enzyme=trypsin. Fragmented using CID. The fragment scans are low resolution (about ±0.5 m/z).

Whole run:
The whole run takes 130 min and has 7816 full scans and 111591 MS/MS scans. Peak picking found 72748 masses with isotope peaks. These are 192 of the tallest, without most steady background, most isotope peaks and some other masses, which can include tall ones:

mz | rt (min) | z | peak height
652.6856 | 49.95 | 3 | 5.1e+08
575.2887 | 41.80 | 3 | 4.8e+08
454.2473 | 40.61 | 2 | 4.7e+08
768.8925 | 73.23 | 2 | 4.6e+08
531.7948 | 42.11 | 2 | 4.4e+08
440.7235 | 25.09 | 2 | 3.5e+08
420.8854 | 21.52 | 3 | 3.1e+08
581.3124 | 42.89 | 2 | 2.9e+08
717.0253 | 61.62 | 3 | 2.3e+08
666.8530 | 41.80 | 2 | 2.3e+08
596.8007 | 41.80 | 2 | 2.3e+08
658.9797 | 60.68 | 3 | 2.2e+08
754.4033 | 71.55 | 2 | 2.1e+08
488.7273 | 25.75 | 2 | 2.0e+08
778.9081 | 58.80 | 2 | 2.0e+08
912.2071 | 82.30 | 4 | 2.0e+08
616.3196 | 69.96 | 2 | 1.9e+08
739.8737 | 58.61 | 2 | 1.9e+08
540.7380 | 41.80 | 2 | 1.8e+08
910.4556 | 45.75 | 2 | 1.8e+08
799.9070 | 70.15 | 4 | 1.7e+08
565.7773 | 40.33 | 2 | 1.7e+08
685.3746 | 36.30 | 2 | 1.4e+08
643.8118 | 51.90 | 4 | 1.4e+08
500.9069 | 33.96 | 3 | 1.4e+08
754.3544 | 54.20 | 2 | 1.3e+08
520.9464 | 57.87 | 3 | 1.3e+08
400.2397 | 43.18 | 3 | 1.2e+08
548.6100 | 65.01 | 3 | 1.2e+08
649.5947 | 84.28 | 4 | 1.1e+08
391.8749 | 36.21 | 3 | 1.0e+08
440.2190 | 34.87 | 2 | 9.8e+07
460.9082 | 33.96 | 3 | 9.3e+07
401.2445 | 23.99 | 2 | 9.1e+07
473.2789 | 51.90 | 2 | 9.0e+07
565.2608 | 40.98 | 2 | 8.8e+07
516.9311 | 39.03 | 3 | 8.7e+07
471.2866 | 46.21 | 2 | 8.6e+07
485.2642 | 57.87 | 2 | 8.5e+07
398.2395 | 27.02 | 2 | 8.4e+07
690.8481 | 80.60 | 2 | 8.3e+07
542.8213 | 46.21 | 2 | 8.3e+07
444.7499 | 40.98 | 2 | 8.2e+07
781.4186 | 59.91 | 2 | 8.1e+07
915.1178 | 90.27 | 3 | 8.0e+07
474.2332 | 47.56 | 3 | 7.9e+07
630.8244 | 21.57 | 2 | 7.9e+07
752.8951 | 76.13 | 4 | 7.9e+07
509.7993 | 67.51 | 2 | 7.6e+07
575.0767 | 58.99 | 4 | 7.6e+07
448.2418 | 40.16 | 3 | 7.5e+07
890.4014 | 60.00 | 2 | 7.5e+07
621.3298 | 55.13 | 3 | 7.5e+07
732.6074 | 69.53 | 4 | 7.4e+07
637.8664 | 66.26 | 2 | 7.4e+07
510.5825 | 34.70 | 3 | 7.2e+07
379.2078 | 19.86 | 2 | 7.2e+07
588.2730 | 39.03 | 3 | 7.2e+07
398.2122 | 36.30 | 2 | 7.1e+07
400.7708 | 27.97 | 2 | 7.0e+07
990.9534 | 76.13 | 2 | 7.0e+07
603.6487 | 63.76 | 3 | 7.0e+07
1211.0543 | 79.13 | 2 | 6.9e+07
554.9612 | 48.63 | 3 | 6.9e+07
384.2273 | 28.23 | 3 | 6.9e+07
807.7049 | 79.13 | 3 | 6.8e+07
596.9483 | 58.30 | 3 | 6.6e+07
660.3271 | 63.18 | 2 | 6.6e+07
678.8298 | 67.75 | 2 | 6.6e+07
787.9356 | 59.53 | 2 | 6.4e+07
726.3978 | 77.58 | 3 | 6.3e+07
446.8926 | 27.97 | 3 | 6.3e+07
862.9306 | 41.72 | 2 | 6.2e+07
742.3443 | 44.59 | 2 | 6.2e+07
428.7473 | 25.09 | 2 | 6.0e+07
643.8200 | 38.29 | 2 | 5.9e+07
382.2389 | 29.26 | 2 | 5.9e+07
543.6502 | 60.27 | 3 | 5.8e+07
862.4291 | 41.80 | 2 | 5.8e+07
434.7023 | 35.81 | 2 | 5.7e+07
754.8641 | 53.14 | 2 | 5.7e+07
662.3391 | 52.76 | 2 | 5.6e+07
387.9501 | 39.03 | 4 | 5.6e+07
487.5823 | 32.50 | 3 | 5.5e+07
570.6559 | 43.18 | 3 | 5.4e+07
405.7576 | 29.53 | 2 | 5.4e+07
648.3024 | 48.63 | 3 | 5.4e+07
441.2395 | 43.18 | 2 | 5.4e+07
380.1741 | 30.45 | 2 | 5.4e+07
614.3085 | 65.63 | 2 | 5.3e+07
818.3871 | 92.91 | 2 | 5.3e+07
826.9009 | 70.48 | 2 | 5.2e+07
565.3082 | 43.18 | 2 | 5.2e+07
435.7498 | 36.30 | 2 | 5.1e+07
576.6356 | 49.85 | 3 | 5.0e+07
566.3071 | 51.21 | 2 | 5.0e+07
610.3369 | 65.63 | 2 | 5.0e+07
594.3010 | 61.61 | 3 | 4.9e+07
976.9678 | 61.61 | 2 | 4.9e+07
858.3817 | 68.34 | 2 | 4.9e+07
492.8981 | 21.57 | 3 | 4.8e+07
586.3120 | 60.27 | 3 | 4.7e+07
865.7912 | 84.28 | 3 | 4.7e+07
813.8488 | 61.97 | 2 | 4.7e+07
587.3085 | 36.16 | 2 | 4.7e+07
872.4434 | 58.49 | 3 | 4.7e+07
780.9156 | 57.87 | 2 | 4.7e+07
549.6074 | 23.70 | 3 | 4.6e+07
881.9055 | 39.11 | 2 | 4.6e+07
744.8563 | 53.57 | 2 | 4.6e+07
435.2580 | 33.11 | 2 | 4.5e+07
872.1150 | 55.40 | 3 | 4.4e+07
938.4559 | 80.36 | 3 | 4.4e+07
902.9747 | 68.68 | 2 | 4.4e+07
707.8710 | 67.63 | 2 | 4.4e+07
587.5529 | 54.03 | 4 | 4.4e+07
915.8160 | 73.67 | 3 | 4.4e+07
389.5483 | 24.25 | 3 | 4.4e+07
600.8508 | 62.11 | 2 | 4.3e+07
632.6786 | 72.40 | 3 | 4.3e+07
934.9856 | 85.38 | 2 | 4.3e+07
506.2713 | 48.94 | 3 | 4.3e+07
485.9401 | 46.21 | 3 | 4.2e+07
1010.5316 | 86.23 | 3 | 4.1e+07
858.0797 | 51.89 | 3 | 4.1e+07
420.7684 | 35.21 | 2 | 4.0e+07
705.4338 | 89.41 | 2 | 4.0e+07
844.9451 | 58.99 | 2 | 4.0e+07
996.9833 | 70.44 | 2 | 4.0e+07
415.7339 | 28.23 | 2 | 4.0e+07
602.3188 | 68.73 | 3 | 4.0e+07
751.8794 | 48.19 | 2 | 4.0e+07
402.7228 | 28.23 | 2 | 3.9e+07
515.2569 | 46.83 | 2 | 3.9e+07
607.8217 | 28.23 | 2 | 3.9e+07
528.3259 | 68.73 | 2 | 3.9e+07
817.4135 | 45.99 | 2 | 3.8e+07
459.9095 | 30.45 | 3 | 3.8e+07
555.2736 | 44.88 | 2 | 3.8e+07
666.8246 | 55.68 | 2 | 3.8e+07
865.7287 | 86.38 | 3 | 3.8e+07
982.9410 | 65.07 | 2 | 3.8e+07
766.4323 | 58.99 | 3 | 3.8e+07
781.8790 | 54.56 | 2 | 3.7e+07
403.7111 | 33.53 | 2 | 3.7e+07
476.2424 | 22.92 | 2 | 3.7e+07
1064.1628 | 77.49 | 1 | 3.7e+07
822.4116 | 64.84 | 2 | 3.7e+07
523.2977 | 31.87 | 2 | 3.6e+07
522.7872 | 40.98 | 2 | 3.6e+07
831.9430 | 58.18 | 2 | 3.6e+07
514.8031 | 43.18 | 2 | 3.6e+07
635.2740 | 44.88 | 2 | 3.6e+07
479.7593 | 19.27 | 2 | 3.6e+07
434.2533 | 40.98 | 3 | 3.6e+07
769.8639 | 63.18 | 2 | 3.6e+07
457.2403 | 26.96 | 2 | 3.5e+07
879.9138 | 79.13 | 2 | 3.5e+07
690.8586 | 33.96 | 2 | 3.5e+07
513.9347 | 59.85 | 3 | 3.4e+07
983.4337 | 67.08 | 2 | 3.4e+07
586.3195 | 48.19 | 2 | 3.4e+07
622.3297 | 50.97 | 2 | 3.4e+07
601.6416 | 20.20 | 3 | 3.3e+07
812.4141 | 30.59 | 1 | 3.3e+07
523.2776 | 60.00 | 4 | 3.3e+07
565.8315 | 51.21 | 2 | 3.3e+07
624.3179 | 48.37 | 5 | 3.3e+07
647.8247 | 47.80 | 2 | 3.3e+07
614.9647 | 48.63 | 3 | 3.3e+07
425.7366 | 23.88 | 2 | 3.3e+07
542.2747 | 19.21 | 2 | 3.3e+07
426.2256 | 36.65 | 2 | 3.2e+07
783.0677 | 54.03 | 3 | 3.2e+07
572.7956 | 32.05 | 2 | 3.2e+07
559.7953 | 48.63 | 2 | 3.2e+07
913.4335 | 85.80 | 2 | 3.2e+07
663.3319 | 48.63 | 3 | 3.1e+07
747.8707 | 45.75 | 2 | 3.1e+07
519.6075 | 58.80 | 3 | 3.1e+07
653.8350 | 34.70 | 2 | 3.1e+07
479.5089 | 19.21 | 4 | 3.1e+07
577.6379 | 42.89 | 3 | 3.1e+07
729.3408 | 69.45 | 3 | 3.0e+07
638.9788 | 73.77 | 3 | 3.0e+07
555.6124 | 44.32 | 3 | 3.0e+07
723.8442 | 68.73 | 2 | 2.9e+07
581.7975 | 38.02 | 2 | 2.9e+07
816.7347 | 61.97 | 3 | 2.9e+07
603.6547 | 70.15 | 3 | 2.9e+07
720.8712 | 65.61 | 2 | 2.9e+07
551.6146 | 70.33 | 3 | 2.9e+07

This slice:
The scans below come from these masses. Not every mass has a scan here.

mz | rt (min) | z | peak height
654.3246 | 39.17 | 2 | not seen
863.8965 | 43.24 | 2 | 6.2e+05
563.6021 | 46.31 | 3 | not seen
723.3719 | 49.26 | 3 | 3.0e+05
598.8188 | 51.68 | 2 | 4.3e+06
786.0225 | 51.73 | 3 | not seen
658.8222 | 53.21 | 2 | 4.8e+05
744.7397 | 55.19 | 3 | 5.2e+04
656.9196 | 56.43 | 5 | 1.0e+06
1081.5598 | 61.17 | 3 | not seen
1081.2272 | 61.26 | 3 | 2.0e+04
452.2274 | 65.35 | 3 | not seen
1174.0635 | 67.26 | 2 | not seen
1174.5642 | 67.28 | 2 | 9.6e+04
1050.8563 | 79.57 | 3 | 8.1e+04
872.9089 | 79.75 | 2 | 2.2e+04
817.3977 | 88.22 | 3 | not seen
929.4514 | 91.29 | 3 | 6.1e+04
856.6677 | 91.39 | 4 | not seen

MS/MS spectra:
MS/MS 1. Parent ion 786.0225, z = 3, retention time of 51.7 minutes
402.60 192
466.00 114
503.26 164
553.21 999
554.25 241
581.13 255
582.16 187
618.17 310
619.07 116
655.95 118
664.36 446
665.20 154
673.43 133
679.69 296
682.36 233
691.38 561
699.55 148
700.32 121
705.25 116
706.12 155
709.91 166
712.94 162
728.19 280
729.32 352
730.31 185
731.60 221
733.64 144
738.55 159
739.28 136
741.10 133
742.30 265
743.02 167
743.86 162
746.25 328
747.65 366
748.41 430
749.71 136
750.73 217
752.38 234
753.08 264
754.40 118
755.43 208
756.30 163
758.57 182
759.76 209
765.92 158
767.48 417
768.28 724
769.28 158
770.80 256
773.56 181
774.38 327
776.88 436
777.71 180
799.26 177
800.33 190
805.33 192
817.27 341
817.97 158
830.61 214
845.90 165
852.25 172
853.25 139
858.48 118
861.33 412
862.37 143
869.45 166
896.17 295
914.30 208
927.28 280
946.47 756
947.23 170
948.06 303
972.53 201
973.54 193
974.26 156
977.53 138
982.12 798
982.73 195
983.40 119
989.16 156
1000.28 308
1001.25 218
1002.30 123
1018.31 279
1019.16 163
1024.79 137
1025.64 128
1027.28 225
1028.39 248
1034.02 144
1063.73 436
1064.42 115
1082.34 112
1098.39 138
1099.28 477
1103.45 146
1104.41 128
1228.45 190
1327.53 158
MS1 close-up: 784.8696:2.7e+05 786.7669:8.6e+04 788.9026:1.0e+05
Annotation:
503.26: y4
618.17: y5
619.07: y5 13C
691.38: b12^2
746.25: y6
747.65: b13^2 or y19^3
752.38: y13^2
805.33: b14^2
830.61: y14^2
852.25: b7
861.33: y7
862.37: y7 13C
869.45: b15^2
896.17: y15^2
946.47: y16^2
974.26: y8
977.53: b17^2
982.12: y17^2
1034.02: b18^2
1063.73: y18^2
1064.42: b9
1103.45: y9
1104.41: y9 13C
Leading candidate: N(deam)NYATMRPDSTEIDQDTINR isolated at M+1 (0.90)

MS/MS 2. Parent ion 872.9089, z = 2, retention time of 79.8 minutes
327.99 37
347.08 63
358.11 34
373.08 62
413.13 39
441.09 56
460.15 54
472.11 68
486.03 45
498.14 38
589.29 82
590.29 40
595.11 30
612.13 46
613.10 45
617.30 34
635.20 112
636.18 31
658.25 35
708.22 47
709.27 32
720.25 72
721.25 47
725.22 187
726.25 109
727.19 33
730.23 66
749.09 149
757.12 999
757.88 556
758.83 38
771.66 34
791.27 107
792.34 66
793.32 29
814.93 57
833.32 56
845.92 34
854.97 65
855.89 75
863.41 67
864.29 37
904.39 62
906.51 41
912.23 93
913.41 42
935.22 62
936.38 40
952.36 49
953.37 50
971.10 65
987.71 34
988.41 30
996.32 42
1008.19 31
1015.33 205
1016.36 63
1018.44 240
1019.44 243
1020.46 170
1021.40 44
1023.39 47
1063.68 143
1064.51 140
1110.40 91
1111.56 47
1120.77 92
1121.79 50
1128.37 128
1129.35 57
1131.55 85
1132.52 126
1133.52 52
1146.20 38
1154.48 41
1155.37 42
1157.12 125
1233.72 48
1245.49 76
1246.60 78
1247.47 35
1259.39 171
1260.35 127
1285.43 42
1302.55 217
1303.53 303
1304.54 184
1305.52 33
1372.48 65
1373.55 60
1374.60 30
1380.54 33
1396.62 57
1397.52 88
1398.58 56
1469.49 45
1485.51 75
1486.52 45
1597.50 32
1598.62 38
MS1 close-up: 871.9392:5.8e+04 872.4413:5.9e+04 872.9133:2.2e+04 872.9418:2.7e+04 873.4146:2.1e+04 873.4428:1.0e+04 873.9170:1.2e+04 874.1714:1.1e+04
Annotation:
373.08: b3
589.29: a5
635.20: y5
636.18: y5 13C
730.23: b6
749.09: y6
833.32: b7
912.23: y7
913.41: y7 13C
996.32: b8
1015.33: y8
1016.36: y8 13C
1110.40: b9
1111.56: b9 13C
1128.37: y9
1129.35: y9 13C
1259.39: y10
1260.35: y10 13C
1372.48: y11
1373.55: y11 13C
1469.49: b12
1485.51: y12
1486.52: y12 13C
1598.62: b13
Leading candidate: MQLIMLCYNPDFEK (0.99)

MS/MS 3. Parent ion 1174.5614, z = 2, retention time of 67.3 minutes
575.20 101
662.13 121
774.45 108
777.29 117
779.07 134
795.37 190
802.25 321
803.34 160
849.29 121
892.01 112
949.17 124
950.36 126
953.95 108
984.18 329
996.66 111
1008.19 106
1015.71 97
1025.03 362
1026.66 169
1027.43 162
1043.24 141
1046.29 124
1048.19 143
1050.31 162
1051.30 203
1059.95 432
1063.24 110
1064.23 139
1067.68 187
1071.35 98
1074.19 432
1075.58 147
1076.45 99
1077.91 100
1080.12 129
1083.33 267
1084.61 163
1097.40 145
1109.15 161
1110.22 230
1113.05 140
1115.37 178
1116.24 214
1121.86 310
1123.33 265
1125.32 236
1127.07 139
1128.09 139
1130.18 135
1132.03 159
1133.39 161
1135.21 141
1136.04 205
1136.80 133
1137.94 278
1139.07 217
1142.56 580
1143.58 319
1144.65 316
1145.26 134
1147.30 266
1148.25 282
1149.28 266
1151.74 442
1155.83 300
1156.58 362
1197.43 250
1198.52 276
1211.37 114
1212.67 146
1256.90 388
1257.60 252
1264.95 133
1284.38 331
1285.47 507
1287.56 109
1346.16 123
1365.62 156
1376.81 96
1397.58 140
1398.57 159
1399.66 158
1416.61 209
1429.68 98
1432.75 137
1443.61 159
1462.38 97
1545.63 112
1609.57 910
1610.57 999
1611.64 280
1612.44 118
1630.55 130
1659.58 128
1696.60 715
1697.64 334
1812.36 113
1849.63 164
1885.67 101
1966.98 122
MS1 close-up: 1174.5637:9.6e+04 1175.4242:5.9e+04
Annotation:
849.29: y15^2
950.36: y8 or b9
1025.03: y18^2
1051.30: y9
1063.24: b10
1198.52: y10
1285.47: y11
1398.57: y12 or b13
1545.63: b14
1610.57: y14
1611.64: y14 13C
1697.64: y15
1885.67: y17
Leading candidate: TVVYSTSPDISFTFGEQN(deam)QAR (0.35); else TVVYSTSPDISFTFGEQNQAR isolated at M+1 (0.25); else TVVYSTSPDISFTFGEQ(deam)NQAR (0.15); else TVVYSTSPDISFTFGEQNQ(deam)AR (0.15)

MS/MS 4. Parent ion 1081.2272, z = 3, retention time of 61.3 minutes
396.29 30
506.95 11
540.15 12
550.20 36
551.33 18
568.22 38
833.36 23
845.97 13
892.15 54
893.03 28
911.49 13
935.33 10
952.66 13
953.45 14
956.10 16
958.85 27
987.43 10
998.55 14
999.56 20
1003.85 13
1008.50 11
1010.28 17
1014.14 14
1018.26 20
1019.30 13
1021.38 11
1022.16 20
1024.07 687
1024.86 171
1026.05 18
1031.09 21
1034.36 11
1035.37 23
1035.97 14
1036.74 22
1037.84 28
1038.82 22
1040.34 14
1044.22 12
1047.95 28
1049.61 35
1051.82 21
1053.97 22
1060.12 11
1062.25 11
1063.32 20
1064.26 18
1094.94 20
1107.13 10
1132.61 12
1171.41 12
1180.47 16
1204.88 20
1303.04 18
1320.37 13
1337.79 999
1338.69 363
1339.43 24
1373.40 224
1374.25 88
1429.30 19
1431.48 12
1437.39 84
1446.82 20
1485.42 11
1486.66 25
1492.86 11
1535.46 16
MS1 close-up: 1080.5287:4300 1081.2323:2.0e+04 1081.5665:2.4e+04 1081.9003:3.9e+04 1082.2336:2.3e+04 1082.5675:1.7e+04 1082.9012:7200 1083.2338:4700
Annotation:
550.20: b6-H2O
568.22: b6
833.36: b9
1024.07: y30^3
1337.79: y26^2
1373.40: y27^2 or b27^2
1437.39: y28^2
1486.66: y29^2
Leading candidate: TAPVQAPPAPVTVTETPEPAMPSGVYRPPGAR (0.90)

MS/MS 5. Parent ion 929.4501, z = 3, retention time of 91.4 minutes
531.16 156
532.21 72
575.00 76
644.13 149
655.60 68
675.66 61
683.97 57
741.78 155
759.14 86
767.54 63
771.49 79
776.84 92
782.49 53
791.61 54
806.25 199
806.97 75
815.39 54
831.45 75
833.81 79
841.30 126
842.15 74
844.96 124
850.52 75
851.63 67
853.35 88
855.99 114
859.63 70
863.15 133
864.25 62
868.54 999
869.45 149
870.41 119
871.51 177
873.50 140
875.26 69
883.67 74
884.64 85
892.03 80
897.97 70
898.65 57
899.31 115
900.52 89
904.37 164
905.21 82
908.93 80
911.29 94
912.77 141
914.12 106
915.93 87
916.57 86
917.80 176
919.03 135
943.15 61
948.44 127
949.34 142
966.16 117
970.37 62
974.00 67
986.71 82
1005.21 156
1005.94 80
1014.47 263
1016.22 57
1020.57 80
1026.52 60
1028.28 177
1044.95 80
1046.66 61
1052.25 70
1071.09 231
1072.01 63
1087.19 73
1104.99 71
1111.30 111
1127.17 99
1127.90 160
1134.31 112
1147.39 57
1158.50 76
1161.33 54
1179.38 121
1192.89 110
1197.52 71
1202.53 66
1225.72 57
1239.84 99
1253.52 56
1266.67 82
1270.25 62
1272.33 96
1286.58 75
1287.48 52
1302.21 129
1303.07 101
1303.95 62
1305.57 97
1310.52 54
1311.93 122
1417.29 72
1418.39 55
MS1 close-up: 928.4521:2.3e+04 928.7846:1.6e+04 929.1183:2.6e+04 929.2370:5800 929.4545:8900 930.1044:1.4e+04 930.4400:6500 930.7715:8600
Annotation:
863.15: b16^2
883.67: y16^2
898.65: b17^2
949.34: b8
1020.57: b9
1127.90: b21^2
1158.50: y10
1272.33: y23^2
1286.58: y11
Leading candidate: ELAKSEMC(cam)AVPAPDKPALSEEEVER isolated at M+1 (0.55)

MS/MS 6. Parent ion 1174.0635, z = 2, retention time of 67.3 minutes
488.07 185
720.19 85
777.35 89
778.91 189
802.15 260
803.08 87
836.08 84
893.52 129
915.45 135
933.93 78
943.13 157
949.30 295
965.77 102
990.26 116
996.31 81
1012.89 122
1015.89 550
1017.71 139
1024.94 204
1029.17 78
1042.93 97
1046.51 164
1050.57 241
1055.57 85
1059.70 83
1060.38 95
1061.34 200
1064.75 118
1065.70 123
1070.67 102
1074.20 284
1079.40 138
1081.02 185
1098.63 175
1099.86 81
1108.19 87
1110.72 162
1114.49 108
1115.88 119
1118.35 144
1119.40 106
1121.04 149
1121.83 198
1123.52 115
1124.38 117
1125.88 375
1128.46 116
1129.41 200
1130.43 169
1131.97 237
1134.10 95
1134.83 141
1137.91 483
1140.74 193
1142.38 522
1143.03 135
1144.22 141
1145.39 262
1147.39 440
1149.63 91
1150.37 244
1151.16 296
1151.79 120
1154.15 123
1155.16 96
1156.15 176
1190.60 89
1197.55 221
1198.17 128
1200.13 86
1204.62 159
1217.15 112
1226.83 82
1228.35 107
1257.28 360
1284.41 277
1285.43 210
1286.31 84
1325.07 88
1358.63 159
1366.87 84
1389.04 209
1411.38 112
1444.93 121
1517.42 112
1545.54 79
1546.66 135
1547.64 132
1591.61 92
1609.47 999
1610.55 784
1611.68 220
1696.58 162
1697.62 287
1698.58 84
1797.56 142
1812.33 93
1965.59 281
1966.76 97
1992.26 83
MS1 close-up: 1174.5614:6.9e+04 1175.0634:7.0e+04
Annotation:
488.07: y4
720.19: b7-H2O
802.15: y7
803.08: y7 13C
933.93: y17-H2O^2
949.30: y8
1123.52: y20^2
1150.37: b11
1197.55: y10
1284.41: y11
1285.43: y11 13C
1545.54: b14
1591.61: y14-H2O
1609.47: y14
1610.55: y14 13C
1696.58: y15
1797.56: y16
Leading candidate: TVVYSTSPDISFTFGEQNQAR (0.99)

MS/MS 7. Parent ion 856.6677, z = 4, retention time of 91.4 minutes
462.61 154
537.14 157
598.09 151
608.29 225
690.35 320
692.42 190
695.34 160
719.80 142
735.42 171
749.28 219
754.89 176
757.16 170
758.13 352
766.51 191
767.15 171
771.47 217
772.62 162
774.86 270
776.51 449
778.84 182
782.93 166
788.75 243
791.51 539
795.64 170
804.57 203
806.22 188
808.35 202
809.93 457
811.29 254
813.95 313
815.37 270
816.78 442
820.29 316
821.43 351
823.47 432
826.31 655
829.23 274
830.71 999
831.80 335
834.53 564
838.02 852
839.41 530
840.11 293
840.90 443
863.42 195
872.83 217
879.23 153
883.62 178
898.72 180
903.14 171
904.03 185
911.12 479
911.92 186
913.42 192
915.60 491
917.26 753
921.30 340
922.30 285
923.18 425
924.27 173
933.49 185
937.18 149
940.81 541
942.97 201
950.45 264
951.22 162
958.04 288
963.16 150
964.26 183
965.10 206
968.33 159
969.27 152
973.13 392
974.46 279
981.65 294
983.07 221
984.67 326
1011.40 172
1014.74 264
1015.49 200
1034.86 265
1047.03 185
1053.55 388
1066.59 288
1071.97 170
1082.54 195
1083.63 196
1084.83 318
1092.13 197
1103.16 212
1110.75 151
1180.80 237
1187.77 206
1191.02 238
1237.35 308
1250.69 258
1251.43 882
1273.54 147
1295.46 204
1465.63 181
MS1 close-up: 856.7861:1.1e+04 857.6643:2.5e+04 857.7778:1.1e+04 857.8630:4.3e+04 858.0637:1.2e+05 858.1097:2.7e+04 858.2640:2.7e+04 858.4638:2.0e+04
Annotation:
809.93: b8
838.02: y7
923.18: b9
924.27: b9 13C
940.81: y17^2
965.10: b18^2
1237.35: b23^2
1251.43: y22^2
Leading candidate: SHNTDAALLPC(cam)ISYPAFALDDEALFSQTLDK (0.90)

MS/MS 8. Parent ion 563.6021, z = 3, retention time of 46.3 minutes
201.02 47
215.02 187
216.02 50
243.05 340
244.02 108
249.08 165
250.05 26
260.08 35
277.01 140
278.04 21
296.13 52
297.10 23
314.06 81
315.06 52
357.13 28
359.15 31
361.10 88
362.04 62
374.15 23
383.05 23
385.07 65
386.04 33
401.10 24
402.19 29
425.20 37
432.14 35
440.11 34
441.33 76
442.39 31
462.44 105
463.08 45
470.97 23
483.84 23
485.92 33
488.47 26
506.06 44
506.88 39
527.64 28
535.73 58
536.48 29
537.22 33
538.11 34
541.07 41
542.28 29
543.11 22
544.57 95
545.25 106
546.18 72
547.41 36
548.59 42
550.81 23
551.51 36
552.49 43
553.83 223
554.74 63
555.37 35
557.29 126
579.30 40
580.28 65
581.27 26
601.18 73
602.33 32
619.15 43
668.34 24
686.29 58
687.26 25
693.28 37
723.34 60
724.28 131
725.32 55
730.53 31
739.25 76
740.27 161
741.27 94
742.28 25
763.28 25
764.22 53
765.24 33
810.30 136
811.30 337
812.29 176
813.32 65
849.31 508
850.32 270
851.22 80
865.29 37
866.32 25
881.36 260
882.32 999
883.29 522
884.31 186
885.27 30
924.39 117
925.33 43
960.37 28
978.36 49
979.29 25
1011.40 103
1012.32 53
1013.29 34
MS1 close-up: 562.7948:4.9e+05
Annotation: nothing assigned
Leading candidate: no reliable match

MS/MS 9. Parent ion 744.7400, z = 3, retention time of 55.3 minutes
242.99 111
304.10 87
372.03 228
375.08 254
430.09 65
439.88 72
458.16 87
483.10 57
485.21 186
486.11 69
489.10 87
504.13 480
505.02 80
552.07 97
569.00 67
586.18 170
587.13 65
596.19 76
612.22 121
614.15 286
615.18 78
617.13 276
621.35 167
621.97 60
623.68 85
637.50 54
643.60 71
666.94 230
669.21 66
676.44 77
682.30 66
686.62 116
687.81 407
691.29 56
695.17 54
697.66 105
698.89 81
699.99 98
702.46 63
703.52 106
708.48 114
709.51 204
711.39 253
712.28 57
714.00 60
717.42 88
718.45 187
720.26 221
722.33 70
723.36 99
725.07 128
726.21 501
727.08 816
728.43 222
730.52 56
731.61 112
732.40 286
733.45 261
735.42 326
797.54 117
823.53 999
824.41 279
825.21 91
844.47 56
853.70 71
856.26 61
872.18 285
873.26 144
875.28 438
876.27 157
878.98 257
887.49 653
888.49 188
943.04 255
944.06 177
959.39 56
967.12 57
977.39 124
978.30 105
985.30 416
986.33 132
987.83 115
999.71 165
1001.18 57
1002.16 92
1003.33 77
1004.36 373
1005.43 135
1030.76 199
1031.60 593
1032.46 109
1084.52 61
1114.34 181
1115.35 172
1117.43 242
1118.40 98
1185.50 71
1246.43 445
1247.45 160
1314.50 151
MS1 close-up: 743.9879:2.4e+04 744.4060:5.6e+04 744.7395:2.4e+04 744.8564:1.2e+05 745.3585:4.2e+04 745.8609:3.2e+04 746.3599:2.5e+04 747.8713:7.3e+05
Annotation:
458.16: b5
676.44: b14^2
687.81: y20^3
727.08: b15^2
731.61: y14^2
823.53: y16^2
887.49: y17^2
977.39: y9 or b20-H2O^2
985.30: b10
986.33: b10 13C
987.83: y19^2
1246.43: y12
1247.45: y12 13C
Leading candidate: AVSSLQPSQSGVLPTDPVHAIK isolated at M+1 (0.40)

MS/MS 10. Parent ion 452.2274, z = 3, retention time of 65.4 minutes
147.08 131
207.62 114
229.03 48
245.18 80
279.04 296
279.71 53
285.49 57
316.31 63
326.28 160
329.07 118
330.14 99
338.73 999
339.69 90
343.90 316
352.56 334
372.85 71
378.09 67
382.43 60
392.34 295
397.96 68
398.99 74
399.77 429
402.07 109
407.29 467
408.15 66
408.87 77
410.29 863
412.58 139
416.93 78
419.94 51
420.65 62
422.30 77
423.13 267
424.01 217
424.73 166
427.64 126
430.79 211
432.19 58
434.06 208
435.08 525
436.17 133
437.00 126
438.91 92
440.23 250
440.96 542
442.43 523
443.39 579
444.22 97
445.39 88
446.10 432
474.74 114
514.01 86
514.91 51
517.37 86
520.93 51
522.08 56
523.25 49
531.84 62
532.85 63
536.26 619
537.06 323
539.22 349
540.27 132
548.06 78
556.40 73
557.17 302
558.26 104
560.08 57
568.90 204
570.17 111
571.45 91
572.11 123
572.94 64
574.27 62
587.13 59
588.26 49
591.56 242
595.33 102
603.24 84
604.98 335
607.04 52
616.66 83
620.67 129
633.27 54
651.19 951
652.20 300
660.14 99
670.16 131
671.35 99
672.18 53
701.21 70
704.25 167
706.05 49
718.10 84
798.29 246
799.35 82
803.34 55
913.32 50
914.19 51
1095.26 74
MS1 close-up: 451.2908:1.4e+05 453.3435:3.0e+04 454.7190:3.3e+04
Annotation:
147.08: y1
279.04: b5^2
326.28: y5^2
329.07: b3
352.56: b6^2
399.77: y6^2
407.29: y3
408.15: y3 13C
410.29: b7^2
446.10: parent-H2O^3
474.74: b8^2
514.01: y8^2
536.26: y4
539.22: b9-H2O^2 or b5-H2O
557.17: b5
558.26: b5 13C
604.98: b10^2
620.67: y10^2
633.27: y5-H2O
651.19: y5
652.20: y5 13C
704.25: b6
798.29: y6
799.35: y6 13C
913.32: y7
1095.26: b9
Leading candidate: DGRIDFDEFLK (0.99)

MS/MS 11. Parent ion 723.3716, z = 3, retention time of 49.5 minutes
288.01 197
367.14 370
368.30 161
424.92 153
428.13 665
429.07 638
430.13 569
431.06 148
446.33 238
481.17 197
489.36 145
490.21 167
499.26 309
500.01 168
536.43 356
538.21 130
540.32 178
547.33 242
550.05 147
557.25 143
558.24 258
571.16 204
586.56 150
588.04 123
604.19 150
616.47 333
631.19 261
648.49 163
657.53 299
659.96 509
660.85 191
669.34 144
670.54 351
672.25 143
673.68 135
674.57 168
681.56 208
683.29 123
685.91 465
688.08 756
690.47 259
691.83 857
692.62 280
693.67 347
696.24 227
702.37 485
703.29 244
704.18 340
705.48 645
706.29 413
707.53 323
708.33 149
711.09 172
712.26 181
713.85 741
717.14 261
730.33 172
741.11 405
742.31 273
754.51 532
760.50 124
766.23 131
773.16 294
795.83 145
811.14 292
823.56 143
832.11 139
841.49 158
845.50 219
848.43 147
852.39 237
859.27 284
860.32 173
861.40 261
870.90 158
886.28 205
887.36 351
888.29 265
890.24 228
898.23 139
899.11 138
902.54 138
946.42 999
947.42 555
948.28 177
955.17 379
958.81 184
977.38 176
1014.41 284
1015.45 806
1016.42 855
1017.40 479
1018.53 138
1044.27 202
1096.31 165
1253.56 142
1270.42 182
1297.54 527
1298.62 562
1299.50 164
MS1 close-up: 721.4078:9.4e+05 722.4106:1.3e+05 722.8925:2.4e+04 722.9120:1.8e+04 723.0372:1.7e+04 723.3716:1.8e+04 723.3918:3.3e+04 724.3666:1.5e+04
Annotation:
428.13: y4-H2O
446.33: y4
536.43: y10^2
547.33: y5
717.14: parent-H2O^3
754.51: b15^2
811.14: b16^2
852.39: b9
861.40: b17^2
887.36: y8
890.24: b18^2
1015.45: y20^2
Leading candidate: HGIGSVTSIDEPSQVITGNQK isolated at M+1 (0.90)

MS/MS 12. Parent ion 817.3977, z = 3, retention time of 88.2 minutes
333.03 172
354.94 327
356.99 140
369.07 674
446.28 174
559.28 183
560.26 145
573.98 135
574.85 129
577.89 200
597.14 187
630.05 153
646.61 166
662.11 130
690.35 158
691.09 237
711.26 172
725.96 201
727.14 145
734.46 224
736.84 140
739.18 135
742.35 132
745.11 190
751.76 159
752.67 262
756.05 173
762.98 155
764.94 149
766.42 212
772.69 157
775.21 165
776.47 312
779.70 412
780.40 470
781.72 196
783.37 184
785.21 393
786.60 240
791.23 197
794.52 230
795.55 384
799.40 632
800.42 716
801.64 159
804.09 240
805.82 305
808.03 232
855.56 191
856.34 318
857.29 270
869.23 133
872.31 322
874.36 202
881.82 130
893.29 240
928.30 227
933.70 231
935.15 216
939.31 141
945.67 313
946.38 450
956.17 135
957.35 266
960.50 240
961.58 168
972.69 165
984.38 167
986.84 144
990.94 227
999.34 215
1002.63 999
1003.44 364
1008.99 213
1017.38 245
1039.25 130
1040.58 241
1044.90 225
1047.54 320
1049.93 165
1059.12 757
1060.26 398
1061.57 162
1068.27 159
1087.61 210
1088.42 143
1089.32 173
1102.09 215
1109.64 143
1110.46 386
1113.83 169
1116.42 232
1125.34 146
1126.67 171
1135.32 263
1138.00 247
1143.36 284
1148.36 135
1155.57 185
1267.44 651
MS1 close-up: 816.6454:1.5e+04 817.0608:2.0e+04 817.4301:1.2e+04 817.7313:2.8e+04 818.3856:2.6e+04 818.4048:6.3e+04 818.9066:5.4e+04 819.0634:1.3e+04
Annotation:
333.03: y3
446.28: y4
559.28: y5
874.36: y8
939.31: b9-H2O
946.38: b18^2
957.35: b9
1002.63: b19^2
1059.12: b20^2
1087.61: b21^2
1138.00: b22^2
1143.36: b11
Leading candidate: LVGDQETDVSVMETAEDAILGTR isolated at M+1 (0.90)

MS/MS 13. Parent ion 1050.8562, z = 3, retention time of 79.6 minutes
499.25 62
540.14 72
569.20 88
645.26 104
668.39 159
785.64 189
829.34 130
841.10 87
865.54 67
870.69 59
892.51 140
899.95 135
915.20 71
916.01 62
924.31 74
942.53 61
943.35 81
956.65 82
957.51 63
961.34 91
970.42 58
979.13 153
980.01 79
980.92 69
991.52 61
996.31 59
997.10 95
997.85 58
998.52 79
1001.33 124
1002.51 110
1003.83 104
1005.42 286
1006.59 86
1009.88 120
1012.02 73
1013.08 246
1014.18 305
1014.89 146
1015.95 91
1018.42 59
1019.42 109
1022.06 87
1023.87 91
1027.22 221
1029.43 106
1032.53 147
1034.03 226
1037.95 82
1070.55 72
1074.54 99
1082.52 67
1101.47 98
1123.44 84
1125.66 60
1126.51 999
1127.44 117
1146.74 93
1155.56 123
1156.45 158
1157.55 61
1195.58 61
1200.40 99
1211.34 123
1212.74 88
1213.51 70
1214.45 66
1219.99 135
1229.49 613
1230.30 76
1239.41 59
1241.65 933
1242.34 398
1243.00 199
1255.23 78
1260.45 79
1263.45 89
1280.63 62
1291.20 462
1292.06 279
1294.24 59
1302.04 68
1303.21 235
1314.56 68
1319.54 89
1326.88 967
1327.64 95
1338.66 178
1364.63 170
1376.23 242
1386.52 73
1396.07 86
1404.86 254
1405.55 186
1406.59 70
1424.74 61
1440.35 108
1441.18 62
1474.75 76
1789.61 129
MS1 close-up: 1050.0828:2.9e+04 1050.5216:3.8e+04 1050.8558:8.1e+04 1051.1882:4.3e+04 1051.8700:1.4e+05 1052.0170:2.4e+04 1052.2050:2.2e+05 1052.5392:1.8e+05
Annotation:
569.20: b7
668.39: b8
785.64: y15^2
956.65: y18^2
998.52: a11
1005.42: b21^2
1013.08: y19^2
1125.66: b12
1155.56: y21^2
1156.45: b24^2
1241.65: y23^2
1291.20: y24^2
1326.88: y25^2
1376.23: y26^2
1404.86: y27^2
1440.35: y28^2
Leading candidate: AAQAGVAVGDWVLNIDGEN(deam)AGSLTHIEAQNK isolated at M+1 (0.85)

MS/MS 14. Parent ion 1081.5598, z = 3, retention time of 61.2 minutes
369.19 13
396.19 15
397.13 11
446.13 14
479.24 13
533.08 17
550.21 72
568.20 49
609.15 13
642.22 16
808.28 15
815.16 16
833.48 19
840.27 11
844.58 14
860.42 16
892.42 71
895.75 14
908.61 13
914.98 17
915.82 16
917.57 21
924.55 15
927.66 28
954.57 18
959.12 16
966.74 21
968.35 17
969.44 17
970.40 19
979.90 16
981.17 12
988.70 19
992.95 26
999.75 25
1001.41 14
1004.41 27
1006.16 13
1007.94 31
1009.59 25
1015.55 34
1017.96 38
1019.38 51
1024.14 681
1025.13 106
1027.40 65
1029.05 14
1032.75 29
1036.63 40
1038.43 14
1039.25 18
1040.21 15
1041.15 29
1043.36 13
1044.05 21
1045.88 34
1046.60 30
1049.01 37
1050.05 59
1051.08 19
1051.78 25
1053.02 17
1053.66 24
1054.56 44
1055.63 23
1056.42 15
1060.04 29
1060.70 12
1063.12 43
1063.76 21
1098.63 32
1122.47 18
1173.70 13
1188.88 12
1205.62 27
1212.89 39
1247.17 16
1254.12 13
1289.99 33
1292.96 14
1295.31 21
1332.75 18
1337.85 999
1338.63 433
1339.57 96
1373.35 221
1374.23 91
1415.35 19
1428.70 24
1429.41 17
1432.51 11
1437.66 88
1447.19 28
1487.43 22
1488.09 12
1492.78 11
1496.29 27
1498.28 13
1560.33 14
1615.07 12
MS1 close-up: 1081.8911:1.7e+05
Annotation: nothing assigned
Leading candidate: unidentified

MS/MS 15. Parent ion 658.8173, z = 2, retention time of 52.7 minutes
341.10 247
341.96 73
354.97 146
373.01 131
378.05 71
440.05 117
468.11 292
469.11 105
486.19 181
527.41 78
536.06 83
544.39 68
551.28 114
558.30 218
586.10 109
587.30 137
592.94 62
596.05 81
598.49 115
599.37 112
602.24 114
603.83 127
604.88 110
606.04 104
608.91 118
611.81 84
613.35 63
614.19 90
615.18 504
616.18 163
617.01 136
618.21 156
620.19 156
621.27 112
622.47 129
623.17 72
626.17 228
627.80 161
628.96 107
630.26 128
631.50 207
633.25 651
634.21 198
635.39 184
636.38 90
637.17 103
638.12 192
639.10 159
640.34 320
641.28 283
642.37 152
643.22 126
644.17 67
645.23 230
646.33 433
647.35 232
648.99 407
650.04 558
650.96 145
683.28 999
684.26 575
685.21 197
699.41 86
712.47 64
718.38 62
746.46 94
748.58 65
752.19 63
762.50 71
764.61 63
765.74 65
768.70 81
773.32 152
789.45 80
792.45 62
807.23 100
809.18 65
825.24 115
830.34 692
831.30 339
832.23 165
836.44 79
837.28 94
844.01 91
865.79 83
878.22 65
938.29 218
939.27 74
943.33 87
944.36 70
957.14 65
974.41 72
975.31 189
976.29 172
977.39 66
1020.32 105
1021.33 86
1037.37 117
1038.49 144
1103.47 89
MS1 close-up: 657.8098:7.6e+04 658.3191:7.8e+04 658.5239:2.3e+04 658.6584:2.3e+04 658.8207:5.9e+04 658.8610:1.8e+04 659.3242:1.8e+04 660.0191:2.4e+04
Annotation:
341.10: y3
354.97: b3-H2O
373.01: b3
468.11: b4-H2O
486.19: b4
615.18: b5-H2O
633.25: b5
634.21: b5 13C
648.99: parent-H2O^2
683.28: y6
684.26: y6 13C
830.34: y7
831.30: y7 13C
975.31: b8
Leading candidate: EDQIFPMNPPK isolated at M+1 (0.80); else EDQIFPMN(deam)PPK (0.10)
Deamidation and a 13C precursor both add about 1 Da.

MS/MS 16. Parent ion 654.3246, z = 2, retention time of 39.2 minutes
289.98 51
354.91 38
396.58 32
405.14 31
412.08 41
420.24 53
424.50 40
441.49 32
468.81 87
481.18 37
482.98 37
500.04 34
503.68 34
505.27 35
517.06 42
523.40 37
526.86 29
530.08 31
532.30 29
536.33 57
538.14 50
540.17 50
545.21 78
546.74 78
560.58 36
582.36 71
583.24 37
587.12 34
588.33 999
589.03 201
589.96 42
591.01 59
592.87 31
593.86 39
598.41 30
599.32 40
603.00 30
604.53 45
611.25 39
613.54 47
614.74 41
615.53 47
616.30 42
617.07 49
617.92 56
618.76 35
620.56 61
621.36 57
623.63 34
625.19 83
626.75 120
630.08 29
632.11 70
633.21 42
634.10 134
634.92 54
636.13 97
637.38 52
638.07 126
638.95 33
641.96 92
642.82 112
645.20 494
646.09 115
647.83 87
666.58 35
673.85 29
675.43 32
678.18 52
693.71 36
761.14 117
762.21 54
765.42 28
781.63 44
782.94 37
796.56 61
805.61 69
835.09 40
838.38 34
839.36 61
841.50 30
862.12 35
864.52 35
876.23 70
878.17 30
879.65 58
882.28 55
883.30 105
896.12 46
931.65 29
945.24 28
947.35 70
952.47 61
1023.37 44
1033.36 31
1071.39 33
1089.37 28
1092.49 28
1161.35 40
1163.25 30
Annotation:
289.98: b3
412.08: y3
634.10: b7
634.92: b7 13C
645.20: parent-H2O^2
761.14: y6
762.21: y6 13C
876.23: y7
878.17: b9-H2O
947.35: y8
1033.36: b10
1071.39: y10-H2O
1089.37: y10
1161.35: b11
Leading candidate: AFAAADSFDHKK (0.99)

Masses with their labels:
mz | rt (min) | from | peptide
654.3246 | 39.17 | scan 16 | AFAAADSFDHKK
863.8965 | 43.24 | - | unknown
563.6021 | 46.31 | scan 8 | unknown
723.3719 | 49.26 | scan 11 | HGIGSVTSIDEPSQVITGNQK isolated at M+1
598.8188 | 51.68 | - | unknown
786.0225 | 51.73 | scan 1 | N(deam)NYATMRPDSTEIDQDTINR isolated at M+1
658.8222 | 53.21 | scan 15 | EDQIFPMNPPK isolated at M+1 (uncertain)
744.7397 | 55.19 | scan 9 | AVSSLQPSQSGVLPTDPVHAIK isolated at M+1 (only a guess)
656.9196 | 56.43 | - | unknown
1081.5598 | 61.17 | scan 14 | unknown
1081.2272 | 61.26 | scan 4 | TAPVQAPPAPVTVTETPEPAMPSGVYRPPGAR
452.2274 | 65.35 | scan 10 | DGRIDFDEFLK
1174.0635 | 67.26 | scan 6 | TVVYSTSPDISFTFGEQNQAR
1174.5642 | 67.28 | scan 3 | TVVYSTSPDISFTFGEQN(deam)QAR (modification uncertain)
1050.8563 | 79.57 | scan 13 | AAQAGVAVGDWVLNIDGEN(deam)AGSLTHIEAQNK isolated at M+1
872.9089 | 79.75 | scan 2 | MQLIMLCYNPDFEK
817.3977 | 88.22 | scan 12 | LVGDQETDVSVMETAEDAILGTR isolated at M+1
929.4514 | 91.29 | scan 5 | ELAKSEMC(cam)AVPAPDKPALSEEEVER isolated at M+1 (uncertain)
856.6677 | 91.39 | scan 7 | SHNTDAALLPC(cam)ISYPAFALDDEALFSQTLDK